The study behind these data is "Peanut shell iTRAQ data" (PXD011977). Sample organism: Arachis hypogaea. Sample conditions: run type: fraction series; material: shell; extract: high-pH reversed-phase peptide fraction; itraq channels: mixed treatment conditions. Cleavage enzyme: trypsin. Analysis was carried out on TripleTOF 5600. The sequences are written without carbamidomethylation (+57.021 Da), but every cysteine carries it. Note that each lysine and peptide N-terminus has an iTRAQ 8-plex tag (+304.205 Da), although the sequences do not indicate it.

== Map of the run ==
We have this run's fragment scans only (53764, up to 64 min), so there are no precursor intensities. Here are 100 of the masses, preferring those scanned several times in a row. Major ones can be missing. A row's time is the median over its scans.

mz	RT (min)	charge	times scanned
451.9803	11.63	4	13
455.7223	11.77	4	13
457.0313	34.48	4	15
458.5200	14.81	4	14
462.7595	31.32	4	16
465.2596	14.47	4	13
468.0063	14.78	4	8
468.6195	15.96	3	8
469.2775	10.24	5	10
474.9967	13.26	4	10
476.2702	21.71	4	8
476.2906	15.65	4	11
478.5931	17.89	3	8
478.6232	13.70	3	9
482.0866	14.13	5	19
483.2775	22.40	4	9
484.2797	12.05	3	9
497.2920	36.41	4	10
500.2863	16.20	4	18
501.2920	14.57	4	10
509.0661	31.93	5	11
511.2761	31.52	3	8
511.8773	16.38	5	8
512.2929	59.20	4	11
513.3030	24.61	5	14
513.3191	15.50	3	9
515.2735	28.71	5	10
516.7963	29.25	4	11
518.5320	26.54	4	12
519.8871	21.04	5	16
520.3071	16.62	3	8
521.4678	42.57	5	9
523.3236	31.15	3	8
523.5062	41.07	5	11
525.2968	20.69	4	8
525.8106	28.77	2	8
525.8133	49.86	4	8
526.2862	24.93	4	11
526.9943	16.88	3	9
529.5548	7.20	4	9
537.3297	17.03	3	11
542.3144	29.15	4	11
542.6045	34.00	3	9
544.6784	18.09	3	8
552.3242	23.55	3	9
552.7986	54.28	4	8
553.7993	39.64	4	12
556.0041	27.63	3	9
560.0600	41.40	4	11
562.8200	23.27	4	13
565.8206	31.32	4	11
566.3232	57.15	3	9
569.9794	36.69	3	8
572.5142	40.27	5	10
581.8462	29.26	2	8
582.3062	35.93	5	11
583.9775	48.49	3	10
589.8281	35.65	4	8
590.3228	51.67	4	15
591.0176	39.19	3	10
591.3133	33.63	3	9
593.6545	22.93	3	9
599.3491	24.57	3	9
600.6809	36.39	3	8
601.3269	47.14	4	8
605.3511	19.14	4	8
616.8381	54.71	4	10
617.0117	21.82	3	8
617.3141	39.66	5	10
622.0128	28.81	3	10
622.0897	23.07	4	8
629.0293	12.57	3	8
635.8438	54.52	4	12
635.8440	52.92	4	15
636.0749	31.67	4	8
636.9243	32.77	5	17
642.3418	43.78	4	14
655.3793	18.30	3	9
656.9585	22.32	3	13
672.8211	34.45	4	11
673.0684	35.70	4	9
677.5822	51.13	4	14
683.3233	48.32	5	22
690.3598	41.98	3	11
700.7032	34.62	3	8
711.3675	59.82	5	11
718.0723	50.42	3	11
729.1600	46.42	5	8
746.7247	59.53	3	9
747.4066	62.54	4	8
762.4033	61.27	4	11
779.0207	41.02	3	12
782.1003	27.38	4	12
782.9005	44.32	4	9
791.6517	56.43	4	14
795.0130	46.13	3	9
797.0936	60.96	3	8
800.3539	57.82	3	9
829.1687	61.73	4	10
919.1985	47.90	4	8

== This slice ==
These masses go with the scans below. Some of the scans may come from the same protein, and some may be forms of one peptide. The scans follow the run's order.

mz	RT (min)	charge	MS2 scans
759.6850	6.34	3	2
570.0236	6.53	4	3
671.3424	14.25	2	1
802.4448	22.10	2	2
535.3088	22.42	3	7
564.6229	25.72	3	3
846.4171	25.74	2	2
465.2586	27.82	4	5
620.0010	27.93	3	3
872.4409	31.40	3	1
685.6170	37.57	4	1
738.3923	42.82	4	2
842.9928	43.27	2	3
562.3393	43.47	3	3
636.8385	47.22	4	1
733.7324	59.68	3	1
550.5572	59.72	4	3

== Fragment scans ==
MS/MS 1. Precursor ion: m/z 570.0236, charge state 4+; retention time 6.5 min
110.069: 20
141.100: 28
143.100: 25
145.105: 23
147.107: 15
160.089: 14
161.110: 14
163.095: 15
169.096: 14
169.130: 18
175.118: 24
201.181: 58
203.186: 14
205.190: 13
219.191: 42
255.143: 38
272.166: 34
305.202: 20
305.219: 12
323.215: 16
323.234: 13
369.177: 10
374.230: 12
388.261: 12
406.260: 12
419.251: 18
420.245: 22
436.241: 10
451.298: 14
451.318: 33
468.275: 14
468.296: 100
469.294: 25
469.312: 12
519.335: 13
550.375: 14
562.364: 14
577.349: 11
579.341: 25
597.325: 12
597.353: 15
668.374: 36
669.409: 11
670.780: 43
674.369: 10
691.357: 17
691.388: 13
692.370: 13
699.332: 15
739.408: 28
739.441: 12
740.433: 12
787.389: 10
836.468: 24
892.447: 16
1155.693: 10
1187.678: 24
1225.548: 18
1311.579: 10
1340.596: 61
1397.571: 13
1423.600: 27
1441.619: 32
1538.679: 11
Suggested sequence: DRN(deam)SNMDSDTPAAEPVPR
Probability: 0.55
Next best: DRNSN(deam)MDSDTPAAEPVPR (confidence 0.45)
Source protein: Pinin/SDK/MemA protein domain-containing protein (Ahy_B03g062162, A0A444ZTA1)
What each peak is for the leading candidate:
ion	m/z
y1	175.118
y2-NH3	255.143
int PAAE	369.177
b1	420.245
y4	468.296
y5	597.325
y6	668.374
b9++	670.780
b3	691.357
y7	739.408
y8	836.468
b5	892.447
b8	1225.548
b9	1340.596
b10-H2O	1423.600
b10	1441.619
b11	1538.679

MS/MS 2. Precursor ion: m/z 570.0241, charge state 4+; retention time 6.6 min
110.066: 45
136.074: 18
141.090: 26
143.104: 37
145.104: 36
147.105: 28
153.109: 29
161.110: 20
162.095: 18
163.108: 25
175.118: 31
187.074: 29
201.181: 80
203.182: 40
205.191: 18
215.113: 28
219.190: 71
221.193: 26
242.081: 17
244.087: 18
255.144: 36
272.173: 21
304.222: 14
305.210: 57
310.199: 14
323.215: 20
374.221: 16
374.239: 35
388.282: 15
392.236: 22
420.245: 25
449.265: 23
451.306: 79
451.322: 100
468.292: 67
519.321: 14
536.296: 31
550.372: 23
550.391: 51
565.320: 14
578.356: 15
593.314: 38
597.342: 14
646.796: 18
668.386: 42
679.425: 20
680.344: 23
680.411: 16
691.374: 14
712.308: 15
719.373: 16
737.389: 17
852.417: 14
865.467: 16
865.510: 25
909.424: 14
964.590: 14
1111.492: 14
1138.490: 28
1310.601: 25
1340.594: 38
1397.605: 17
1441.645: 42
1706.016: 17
Suggested sequence: DRN(deam)SNMDSDTPAAEPVPR
Probability: 0.70
Next best: DRNSN(deam)MDSDTPAAEPVPR (confidence 0.10); DRNSNMDSDTPAAEPVPR with an M+1 precursor (confidence 0.10); DR(cit)NSNMDSDTPAAEPVPR (confidence 0.05)
Source protein: Pinin/SDK/MemA protein domain-containing protein (Ahy_B03g062162, A0A444ZTA1)
What each peak is for the leading candidate:
ion	m/z
y1	175.118
y2-NH3	255.144
y2	272.173
b1	420.245
y4	468.292
y5	597.342
y6	668.386
b3	691.374
b10-H2O++	712.308
b7	1138.490
b9	1340.594
b10	1441.645

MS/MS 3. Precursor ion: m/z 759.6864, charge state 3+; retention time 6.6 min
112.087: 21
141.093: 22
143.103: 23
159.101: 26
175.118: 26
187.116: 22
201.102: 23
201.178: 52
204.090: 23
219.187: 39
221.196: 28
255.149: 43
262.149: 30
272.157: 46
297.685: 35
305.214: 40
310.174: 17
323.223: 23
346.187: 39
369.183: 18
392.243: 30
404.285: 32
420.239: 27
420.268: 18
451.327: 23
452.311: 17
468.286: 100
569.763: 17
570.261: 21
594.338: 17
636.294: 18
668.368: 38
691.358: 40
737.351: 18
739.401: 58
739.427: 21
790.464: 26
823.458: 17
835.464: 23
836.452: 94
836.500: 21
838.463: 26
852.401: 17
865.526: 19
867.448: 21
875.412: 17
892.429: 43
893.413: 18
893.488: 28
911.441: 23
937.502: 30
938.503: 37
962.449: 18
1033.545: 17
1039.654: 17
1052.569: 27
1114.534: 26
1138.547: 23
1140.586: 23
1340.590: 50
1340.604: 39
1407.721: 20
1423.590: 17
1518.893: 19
Suggested sequence: DRN(deam)SNMDSDTPAAEPVPR
Probability: 0.90
Next best: DR(cit)NSNMDSDTPAAEPVPR (confidence 0.10)
Source protein: Pinin/SDK/MemA protein domain-containing protein (Ahy_B03g062162, A0A444ZTA1)
What each peak is for the leading candidate:
ion	m/z
imm(R-NH3)	112.087
y1	175.118
y2-NH3	255.149
b3++	346.187
a1	392.243
b1	420.239
y4	468.286
b7++	569.763
b7++ iso1	570.261
y6	668.368
b3	691.358
y7	739.401
y8	836.452
b5-NH3	875.412
b5	892.429
y9	937.502
b9	1340.590
b10-H2O	1423.590

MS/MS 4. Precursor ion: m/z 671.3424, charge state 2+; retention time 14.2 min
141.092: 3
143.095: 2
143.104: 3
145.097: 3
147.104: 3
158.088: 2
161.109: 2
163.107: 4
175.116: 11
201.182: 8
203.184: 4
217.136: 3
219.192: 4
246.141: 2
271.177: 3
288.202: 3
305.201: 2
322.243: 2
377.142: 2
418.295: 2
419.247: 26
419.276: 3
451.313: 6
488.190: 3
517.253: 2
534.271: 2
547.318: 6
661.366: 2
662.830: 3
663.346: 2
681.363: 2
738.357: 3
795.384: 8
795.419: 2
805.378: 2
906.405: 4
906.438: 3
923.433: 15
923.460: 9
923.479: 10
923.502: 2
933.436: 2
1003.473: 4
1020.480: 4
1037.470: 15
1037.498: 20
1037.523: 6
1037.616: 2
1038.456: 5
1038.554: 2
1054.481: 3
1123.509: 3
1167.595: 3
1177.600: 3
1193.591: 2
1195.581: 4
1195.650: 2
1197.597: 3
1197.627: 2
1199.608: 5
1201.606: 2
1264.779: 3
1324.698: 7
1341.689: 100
Suggested sequence: NQGGFDMIR
Probability: 0.99
Next best: none in contention
Source protein: Phosphofructokinase domain-containing protein (Ahy_B01g056073, A0A445AXV1)
What each peak is:
ion	m/z
y1	175.116
y2-NH3	271.177
y2	288.202
int GGFD	377.142
b1	419.247
y4-NH3	517.253
y4	534.271
b2	547.318
b4	661.366
precursor-NH3++	662.830
y6	738.357
y7	795.384
y8-NH3	906.405
b6-NH3	906.438
y8	923.433
b6	923.460
b7-NH3	1037.470
b7	1054.481
b8	1167.595
precursor	1341.689

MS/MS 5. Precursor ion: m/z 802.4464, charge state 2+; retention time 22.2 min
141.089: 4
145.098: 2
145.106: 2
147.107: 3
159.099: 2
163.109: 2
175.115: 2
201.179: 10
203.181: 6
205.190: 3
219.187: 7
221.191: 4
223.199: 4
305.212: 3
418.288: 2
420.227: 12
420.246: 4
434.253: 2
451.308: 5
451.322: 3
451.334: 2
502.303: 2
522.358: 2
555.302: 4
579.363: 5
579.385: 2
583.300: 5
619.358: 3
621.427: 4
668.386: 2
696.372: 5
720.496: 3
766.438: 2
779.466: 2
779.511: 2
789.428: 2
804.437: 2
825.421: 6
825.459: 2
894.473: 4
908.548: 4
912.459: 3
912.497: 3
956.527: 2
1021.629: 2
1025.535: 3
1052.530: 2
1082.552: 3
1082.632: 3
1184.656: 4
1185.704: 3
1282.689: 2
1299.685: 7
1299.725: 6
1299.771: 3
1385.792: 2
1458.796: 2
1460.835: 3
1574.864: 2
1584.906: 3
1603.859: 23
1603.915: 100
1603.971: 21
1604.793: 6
Suggested sequence: DYLESLGAK
Probability: 0.90
Next best: none in contention
Source protein: STI1 domain-containing protein (Ahy_A01g002628, A0A445ERB3)
What each peak is:
ion	m/z
cleaved tag	305.212
b1	420.246
y1	451.322
y7-H2O++	502.303
y2	522.358
a2	555.302
y3	579.385
b2	583.300
a3	668.386
y5	779.511
b4	825.421
b5-H2O	894.473
y6	908.548
b5	912.459
y7	1021.629
b6	1025.535
b7	1082.552
precursor	1603.915

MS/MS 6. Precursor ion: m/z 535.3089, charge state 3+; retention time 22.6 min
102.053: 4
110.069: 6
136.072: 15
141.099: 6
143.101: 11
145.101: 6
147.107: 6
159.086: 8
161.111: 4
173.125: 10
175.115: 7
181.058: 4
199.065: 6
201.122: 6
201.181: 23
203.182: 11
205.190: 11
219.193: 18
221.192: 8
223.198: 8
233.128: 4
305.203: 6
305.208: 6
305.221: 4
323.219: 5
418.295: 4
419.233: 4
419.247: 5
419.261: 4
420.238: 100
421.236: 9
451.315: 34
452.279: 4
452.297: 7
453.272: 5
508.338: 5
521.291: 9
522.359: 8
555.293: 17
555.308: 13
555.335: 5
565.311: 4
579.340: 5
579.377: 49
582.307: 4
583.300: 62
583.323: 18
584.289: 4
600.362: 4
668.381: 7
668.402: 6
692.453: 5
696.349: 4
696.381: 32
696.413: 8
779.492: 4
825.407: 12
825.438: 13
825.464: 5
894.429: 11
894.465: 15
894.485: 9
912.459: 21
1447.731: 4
The same neutral mass as scan 5, at another charge and at about the same time. Recurring here: scan 5's b1, b2, b4, b5, y1, y2 and y3.
Suggested sequence: DYLESLGAK
Probability: 0.99
Next best: none in contention
Source protein: STI1 domain-containing protein (Ahy_A01g002628, A0A445ERB3)
What each peak is:
ion	m/z
int SL	201.122
b1	420.238
y1	451.315
y2	522.359
a2	555.308
y3	579.377
b2	583.300
a3	668.402
y4	692.453
b3	696.381
y5	779.492
b4	825.438
b5-H2O	894.465
b5	912.459

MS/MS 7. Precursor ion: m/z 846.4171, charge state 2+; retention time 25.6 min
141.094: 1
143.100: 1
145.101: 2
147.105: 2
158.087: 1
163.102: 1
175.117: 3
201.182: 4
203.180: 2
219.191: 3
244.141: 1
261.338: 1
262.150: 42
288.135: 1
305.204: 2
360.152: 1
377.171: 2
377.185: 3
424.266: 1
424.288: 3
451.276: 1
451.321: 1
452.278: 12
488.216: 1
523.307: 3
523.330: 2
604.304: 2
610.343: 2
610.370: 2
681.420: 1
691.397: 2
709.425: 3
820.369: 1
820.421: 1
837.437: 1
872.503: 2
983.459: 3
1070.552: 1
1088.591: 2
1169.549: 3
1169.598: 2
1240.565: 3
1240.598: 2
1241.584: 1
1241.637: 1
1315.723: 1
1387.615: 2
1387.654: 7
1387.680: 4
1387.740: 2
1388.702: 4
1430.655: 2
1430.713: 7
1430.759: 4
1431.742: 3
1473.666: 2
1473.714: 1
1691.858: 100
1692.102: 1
Suggested sequence: FASVYSEVQN(deam)SR
Probability: 0.99
Next best: none in contention
Source protein: Phosphofructokinase domain-containing protein (Ahy_B01g056073, A0A445AXV1)
What each peak is:
ion	m/z
y1	175.117
y2-H2O	244.141
y2	262.150
y3-NH3	360.152
y3	377.171
a1	424.288
b1	452.278
y4-NH3	488.216
y5	604.304
b3	610.343
a4	681.420
b4-H2O	691.397
b4	709.425
y7	820.369
precursor-H2O++	837.437
y8	983.459
b7-H2O	1070.552
y10	1169.549
b8-H2O	1169.598
y11	1240.565
b10	1430.713

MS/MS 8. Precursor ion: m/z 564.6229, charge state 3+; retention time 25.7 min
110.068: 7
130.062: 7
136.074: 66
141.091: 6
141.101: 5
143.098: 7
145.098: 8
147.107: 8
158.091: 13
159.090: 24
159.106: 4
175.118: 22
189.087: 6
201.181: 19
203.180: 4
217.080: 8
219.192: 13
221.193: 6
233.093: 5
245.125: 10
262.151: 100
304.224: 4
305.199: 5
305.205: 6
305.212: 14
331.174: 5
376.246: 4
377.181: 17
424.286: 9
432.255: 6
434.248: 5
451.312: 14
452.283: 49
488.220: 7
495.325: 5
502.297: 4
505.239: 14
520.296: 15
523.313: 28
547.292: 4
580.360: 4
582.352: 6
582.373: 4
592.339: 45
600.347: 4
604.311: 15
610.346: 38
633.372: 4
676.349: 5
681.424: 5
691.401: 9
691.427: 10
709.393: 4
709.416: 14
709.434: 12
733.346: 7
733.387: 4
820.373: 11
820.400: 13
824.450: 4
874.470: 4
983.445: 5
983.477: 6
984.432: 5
Same neutral mass as scan 7, in a different charge state and at about the same time. Recurring here: scan 7's b1, b3, b4, y1, y2, y5, y7 and y8.
Suggested sequence: FASVYSEVQN(deam)SR
Probability: 0.99
Next best: none in contention
Source protein: Phosphofructokinase domain-containing protein (Ahy_B01g056073, A0A445AXV1)
What each peak is:
ion	m/z
imm(Y)	136.074
y1-NH3	158.091
y1	175.118
int SE-CO	189.087
int SE	217.080
y2-NH3	245.125
y2	262.151
cleaved tag	305.212
y3	377.181
a1	424.286
b1	452.283
a2	495.325
y4	505.239
b2	523.313
a3	582.352
b3-H2O	592.339
y5	604.311
b3	610.346
a4	681.424
b4-H2O	691.401
b4	709.416
y6	733.346
y7	820.373
y8	983.445

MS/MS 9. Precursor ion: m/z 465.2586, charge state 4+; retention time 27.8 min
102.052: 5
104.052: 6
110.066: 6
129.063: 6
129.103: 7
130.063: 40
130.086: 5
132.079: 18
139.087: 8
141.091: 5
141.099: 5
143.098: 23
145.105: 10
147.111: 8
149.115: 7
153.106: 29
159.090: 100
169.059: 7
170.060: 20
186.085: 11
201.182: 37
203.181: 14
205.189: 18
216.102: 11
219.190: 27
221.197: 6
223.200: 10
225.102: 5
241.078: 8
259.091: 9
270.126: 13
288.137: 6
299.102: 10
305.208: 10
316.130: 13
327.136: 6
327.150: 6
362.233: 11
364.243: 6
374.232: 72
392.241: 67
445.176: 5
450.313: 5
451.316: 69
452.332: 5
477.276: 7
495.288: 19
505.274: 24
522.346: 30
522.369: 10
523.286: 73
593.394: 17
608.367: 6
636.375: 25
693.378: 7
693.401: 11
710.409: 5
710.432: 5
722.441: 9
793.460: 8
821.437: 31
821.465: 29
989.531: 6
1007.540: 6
Suggested sequence: SMLGQWEEAAK
Probability: 0.99
Next best: none in contention
Source protein: STI1 domain-containing protein (Ahy_A01g002628, A0A445ERB3)
What each peak is:
ion	m/z
imm(M)	104.052
imm(W)	159.090
int EE	259.091
int WE-CO	288.137
int WE	316.130
a1	364.243
b1	392.241
int WEE	445.176
y1	451.316
a2	495.288
b2-H2O	505.274
y2	522.346
b2	523.286
y3	593.394
a3	608.367
b3	636.375
b4	693.401
y4	722.441
a5	793.460
b5	821.437
b6-H2O	989.531
b6	1007.540

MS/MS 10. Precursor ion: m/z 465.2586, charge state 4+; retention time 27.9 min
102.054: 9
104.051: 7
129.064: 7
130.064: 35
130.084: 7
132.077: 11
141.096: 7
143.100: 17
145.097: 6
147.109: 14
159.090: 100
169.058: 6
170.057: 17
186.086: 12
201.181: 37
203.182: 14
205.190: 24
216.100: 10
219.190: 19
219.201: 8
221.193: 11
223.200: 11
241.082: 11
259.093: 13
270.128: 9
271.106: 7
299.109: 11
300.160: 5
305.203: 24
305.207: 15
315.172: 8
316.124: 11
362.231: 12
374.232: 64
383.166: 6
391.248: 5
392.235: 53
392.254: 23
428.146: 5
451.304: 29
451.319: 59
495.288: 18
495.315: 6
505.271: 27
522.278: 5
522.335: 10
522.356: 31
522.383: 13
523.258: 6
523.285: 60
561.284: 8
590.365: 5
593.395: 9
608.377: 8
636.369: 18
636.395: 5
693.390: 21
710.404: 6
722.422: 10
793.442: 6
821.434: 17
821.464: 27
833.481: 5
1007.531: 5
Same precursor as scan 9 and at about the same time. Recurring here: scan 9's b2, b3, b4, b6, y1, y2 and y3.
Suggested sequence: SMLGQWEEAAK
Probability: 0.99
Next best: none in contention
Source protein: STI1 domain-containing protein (Ahy_A01g002628, A0A445ERB3)
What each peak is:
ion	m/z
imm(E)	102.054
imm(M)	104.051
imm(W)	159.090
y1	451.319
a2	495.288
b2-H2O	505.271
y2	522.356
b2	523.285
y3	593.395
a3	608.377
b3	636.369
b4	693.390
b6	1007.531

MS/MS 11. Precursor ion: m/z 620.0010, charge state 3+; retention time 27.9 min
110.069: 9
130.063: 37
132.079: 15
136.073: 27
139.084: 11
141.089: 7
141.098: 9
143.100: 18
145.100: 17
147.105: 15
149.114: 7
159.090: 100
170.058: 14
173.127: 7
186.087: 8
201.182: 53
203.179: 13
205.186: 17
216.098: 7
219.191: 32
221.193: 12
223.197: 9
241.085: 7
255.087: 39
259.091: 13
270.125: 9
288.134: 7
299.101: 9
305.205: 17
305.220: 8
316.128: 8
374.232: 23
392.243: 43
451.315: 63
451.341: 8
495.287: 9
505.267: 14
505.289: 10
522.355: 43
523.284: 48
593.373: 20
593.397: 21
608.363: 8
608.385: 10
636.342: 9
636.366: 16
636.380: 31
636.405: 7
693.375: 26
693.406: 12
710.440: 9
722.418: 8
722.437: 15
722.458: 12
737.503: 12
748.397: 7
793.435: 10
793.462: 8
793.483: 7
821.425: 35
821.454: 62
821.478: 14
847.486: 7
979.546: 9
The same neutral mass as scan 9, in a different charge state and at about the same time. Shared peaks include scan 9's b1, b2, b3, b5, y1, y2, y3 and y4.
Suggested sequence: SMLGQWEEAAK
Probability: 0.99
Next best: none in contention
Source protein: STI1 domain-containing protein (Ahy_A01g002628, A0A445ERB3)
What each peak is:
ion	m/z
imm(W)	159.090
b1	392.243
y1	451.315
a2	495.287
b2-H2O	505.267
y2	522.355
b2	523.284
y3	593.397
a3	608.385
b3	636.366
y4	722.437
b5	821.454

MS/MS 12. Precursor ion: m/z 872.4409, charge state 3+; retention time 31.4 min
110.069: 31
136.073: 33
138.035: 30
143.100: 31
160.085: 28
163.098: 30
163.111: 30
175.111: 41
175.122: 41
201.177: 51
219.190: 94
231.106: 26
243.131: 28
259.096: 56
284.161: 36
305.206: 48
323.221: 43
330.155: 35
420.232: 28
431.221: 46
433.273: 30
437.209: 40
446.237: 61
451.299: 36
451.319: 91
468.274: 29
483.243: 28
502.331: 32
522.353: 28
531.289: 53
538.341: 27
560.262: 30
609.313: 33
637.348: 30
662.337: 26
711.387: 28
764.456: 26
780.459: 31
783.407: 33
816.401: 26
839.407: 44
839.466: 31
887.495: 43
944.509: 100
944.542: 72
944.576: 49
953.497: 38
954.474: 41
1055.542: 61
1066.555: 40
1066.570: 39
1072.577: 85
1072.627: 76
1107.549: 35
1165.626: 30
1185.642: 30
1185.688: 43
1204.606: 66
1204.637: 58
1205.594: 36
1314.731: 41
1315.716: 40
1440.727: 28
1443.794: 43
Suggested sequence: QYNENIVMDPGNVDIYPSSR
Probability: 0.90
Next best: none in contention
Source protein: Peptidase M3A/M3B catalytic domain-containing protein (Ahy_B09g094524, A0A444XBH2)
What each peak is:
ion	m/z
imm(Y)	136.073
y1	175.122
b1	433.273
y4	446.237
y5	609.313
b6	1066.555
y10	1107.549
b7	1165.626
y11	1204.606

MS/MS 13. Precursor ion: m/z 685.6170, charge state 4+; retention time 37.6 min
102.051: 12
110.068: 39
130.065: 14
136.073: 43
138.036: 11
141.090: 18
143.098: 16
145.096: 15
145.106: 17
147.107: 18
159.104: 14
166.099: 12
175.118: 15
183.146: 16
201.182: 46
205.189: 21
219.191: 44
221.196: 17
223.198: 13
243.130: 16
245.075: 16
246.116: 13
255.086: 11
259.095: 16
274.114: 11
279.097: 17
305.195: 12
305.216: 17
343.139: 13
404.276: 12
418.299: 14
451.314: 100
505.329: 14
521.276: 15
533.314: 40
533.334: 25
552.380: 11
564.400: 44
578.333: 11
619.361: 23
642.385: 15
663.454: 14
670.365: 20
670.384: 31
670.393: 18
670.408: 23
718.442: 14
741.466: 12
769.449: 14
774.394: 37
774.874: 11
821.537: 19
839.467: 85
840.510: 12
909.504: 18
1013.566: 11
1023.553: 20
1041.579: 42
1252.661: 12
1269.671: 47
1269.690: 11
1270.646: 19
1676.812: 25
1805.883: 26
Suggested sequence: DLHVASNIDYDEEISAVLK
Probability: 0.99
Next best: none in contention
Source protein: STI1 domain-containing protein (Ahy_A01g002628, A0A445ERB3)
What each peak is:
ion	m/z
imm(Y)	136.073
y1	451.314
a2	505.329
b7++	521.276
b2	533.314
y2	564.400
a3	642.385
b3	670.384
b4	769.449
b11++	774.394
y5	821.537
b6-H2O	909.504
a7	1013.566
b7-H2O	1023.553
b7	1041.579
b9-NH3	1252.661
b9	1269.671
b12	1676.812
b13	1805.883

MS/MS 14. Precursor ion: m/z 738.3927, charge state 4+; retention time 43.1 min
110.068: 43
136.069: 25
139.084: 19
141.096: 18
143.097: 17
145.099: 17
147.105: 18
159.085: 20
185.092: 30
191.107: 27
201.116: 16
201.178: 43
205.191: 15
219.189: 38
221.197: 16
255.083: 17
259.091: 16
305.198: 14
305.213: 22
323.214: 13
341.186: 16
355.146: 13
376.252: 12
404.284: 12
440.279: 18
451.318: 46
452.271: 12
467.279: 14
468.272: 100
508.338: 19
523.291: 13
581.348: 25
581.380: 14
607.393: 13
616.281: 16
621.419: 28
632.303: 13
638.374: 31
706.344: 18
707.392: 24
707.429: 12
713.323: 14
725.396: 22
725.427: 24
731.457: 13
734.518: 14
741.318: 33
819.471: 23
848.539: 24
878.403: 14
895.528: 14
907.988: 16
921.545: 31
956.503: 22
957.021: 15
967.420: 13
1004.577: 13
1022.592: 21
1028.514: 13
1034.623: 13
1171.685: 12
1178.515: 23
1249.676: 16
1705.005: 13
Suggested sequence: no peptide assigned

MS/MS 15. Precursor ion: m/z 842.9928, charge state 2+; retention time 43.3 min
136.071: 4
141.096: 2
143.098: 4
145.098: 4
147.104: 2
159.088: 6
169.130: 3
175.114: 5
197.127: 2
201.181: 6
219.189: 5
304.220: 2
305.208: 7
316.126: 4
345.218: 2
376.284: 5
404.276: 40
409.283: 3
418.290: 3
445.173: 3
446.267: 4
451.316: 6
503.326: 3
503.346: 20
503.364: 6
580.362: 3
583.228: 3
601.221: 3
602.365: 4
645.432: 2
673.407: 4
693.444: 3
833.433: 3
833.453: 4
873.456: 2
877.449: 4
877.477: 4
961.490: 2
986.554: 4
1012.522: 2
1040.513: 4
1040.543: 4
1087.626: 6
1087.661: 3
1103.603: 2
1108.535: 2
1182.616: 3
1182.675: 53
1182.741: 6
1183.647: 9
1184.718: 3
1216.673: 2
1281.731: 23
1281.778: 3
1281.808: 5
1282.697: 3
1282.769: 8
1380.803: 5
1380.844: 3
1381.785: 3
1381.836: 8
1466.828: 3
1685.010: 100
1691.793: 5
Suggested sequence: VVPVIVWNEGLR
Probability: 0.90
Next best: none in contention
Source protein: N-acetyltransferase domain-containing protein (Ahy_A08g038253, A0A445BSY9)
What each peak is:
ion	m/z
y3	345.218
a1	376.284
b1	404.276
int VPVI	409.283
b2	503.346
y7	873.456
y8	986.554
y10	1182.675
y11	1281.731
b10-NH3	1380.803
precursor	1685.010

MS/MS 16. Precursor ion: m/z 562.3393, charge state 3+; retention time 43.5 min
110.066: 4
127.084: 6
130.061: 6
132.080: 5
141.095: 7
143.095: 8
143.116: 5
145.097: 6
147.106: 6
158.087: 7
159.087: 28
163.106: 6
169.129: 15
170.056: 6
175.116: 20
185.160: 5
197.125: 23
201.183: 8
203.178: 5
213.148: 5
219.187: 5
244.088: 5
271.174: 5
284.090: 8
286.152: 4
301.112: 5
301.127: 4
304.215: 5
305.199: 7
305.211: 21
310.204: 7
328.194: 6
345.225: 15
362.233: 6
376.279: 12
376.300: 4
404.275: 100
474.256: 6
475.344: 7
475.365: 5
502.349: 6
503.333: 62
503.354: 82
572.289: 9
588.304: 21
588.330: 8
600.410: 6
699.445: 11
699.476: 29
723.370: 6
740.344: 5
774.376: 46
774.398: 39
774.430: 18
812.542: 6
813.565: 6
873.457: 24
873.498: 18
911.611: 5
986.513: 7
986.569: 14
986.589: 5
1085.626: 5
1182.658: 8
Same neutral mass as scan 15, in a different charge state and at about the same time. Recurring here: that scan's b1, b2, y3, y7 and y10.
Suggested sequence: VVPVIVWNEGLR
Probability: 0.99
Next best: none in contention
Source protein: N-acetyltransferase domain-containing protein (Ahy_A08g038253, A0A445BSY9)
What each peak is:
ion	m/z
y1	175.116
y2-NH3	271.174
int VW	286.152
int NEG	301.112
int WN	301.127
cleaved tag	305.211
y3-NH3	328.194
y3	345.225
b1	404.275
b2	503.354
y5	588.304
b3	600.410
b4	699.476
y6	774.398
b5	812.542
y7	873.457
b6	911.611
y9	1085.626
y10	1182.658

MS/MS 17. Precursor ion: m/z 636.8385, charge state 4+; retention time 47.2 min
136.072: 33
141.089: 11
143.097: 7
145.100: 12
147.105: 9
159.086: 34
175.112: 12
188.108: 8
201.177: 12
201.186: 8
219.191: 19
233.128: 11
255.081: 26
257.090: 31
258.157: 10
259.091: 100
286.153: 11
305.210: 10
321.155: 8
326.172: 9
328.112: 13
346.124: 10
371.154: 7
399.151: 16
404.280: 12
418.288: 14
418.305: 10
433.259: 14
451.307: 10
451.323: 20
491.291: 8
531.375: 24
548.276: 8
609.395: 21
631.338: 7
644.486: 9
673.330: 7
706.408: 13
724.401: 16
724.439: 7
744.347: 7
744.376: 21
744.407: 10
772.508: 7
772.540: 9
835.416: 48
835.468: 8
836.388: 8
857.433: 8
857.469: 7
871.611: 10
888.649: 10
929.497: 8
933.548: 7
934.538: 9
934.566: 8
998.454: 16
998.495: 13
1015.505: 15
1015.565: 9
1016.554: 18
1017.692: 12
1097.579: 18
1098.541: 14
Suggested sequence: QDTADYVWVLDPIDGTK
Probability: 0.90
Next best: none in contention
Source protein: histidinol-phosphatase (Ahy_A07g037295, A0A445CIB5)
What each peak is:
ion	m/z
cleaved tag	305.210
y1	451.323
y3	609.395
b3-H2O	631.338
y4-H2O	706.408
y4	724.401
b5	835.416
y6	934.538
b6	998.454

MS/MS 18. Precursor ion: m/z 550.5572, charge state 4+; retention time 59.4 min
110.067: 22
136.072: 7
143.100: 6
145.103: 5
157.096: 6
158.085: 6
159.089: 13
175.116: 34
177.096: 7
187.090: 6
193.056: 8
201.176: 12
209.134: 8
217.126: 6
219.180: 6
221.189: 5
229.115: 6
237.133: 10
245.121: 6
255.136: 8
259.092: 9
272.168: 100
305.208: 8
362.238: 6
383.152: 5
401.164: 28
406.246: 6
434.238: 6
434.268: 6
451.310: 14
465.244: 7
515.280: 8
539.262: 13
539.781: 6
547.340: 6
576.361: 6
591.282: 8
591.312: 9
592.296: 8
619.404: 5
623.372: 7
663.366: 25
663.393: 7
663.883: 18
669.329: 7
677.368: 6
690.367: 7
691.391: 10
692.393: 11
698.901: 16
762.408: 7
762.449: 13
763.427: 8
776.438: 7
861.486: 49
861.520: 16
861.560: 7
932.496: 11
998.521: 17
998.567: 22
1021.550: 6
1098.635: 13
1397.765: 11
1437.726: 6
Suggested sequence: TVADAVHVLDAIVGFDPR
Probability: 0.99
Next best: none in contention
Source protein: Amidase domain-containing protein (Ahy_A03g016451, A0A445E3H1)
What each peak is:
ion	m/z
imm(H)	110.067
y1	175.116
y2	272.168
cleaved tag	305.208
int HVLD	465.244
b3	576.361
y5	591.282
b10++	663.366
a4	663.393
y6	690.367
b4	691.391
b11++	698.901
b5	762.408
b6	861.486
b7	998.567

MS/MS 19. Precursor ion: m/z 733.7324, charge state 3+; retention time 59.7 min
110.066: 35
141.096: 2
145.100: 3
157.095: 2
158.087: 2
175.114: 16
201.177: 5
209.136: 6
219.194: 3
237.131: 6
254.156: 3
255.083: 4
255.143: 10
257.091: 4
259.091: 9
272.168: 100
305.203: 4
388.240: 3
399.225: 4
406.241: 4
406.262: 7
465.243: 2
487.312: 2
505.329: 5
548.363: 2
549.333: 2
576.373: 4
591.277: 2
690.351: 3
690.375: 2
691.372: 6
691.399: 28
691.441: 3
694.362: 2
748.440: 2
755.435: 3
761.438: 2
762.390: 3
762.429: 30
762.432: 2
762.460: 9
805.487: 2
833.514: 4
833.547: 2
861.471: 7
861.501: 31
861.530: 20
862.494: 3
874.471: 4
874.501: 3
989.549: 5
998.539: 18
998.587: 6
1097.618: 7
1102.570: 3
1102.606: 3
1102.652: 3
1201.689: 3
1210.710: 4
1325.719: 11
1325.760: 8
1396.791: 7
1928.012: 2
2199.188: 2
Same neutral mass as scan 18, at another charge and at about the same time. The peaks in common include that scan's b3, b4, b6, y2, y5 and y6.
Suggested sequence: TVADAVHVLDAIVGFDPR
Probability: 0.99
Next best: none in contention
Source protein: Amidase domain-containing protein (Ahy_A03g016451, A0A445E3H1)
What each peak is:
ion	m/z
y2-NH3	255.143
y2	272.168
int VLDA	399.225
b1	406.262
int HVLD	465.243
b2-H2O	487.312
b2	505.329
a3	548.363
b3	576.373
y5	591.277
y6	690.351
b4	691.399
b12++	755.435
b5	762.429
b6	861.501
y8	874.471
b7	998.539
b8	1097.618
y10	1102.606
b9	1210.710
b10	1325.719
b11	1396.791
b16	1928.012

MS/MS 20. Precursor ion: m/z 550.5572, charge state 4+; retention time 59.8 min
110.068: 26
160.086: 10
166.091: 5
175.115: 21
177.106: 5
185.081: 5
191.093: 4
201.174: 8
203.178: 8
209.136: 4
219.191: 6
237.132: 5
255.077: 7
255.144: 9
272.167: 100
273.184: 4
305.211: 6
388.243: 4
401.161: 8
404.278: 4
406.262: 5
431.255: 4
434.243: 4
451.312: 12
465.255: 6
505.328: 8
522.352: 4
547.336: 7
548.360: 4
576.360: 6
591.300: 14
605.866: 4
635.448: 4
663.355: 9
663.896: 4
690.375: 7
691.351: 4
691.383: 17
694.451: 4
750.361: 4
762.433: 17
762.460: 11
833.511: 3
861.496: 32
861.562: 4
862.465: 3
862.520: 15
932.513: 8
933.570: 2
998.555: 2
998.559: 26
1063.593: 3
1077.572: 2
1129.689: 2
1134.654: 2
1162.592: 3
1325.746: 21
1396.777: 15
The same precursor as scan 18 and at about the same time. The peaks in common include scan 18's b3, b4, b6, b7 and y2.
Suggested sequence: TVADAVHVLDAIVGFDPR
Probability: 0.99
Next best: none in contention
Source protein: Amidase domain-containing protein (Ahy_A03g016451, A0A445E3H1)
What each peak is:
ion	m/z
y2-NH3	255.144
y2	272.167
cleaved tag	305.211
b1	406.262
b2	505.328
b3	576.360
y5	591.300
b9++	605.866
b4	691.383
b5	762.433
a6	833.511
b6	861.496
b7	998.559
b10	1325.746
b11	1396.777

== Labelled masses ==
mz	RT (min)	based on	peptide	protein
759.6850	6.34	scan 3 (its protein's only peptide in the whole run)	DRN(deam)SNMDSDTPAAEPVPR (site uncertain)	Pinin/SDK/MemA protein domain-containing protein (A0A444ZTA1) (rests on one peptide)
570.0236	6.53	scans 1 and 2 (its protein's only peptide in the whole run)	DRN(deam)SNMDSDTPAAEPVPR (modification uncertain)	Pinin/SDK/MemA protein domain-containing protein (A0A444ZTA1) (rests on one peptide)
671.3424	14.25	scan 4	NQGGFDMIR	Phosphofructokinase domain-containing protein (A0A445AXV1)
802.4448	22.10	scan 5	DYLESLGAK	STI1 domain-containing protein (A0A445ERB3)
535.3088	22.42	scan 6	DYLESLGAK	STI1 domain-containing protein (A0A445ERB3)
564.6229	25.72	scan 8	FASVYSEVQN(deam)SR	Phosphofructokinase domain-containing protein (A0A445AXV1)
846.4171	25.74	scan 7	FASVYSEVQN(deam)SR	Phosphofructokinase domain-containing protein (A0A445AXV1)
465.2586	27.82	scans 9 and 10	SMLGQWEEAAK	STI1 domain-containing protein (A0A445ERB3)
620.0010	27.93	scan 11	SMLGQWEEAAK	STI1 domain-containing protein (A0A445ERB3)
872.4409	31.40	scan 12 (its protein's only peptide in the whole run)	QYNENIVMDPGNVDIYPSSR	Peptidase M3A/M3B catalytic domain-containing protein (A0A444XBH2) (rests on one peptide)
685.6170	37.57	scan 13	DLHVASNIDYDEEISAVLK	STI1 domain-containing protein (A0A445ERB3)
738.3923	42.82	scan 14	unknown	-
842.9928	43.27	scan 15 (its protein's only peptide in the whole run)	VVPVIVWNEGLR	N-acetyltransferase domain-containing protein (A0A445BSY9) (rests on one peptide)
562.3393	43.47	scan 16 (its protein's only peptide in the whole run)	VVPVIVWNEGLR	N-acetyltransferase domain-containing protein (A0A445BSY9) (rests on one peptide)
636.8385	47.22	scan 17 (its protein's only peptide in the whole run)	QDTADYVWVLDPIDGTK	histidinol-phosphatase (A0A445CIB5) (rests on one peptide)
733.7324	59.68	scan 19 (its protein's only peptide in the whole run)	TVADAVHVLDAIVGFDPR	Amidase domain-containing protein (A0A445E3H1) (rests on one peptide)
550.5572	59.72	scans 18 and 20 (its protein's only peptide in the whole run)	TVADAVHVLDAIVGFDPR	Amidase domain-containing protein (A0A445E3H1) (rests on one peptide)

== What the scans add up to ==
- Scans 4, 7 and 8: 2 peptides of Phosphofructokinase domain-containing protein (Ahy_B01g056073, A0A445AXV1). These scans cover residues 25-36 and 159-167 of its 477 residues.
- Scans 5, 6, 9, 10, 11 and 13: 3 peptides of STI1 domain-containing protein (Ahy_A01g002628, A0A445ERB3). These scans cover residues 33-41 and 197-226 of its 389 residues.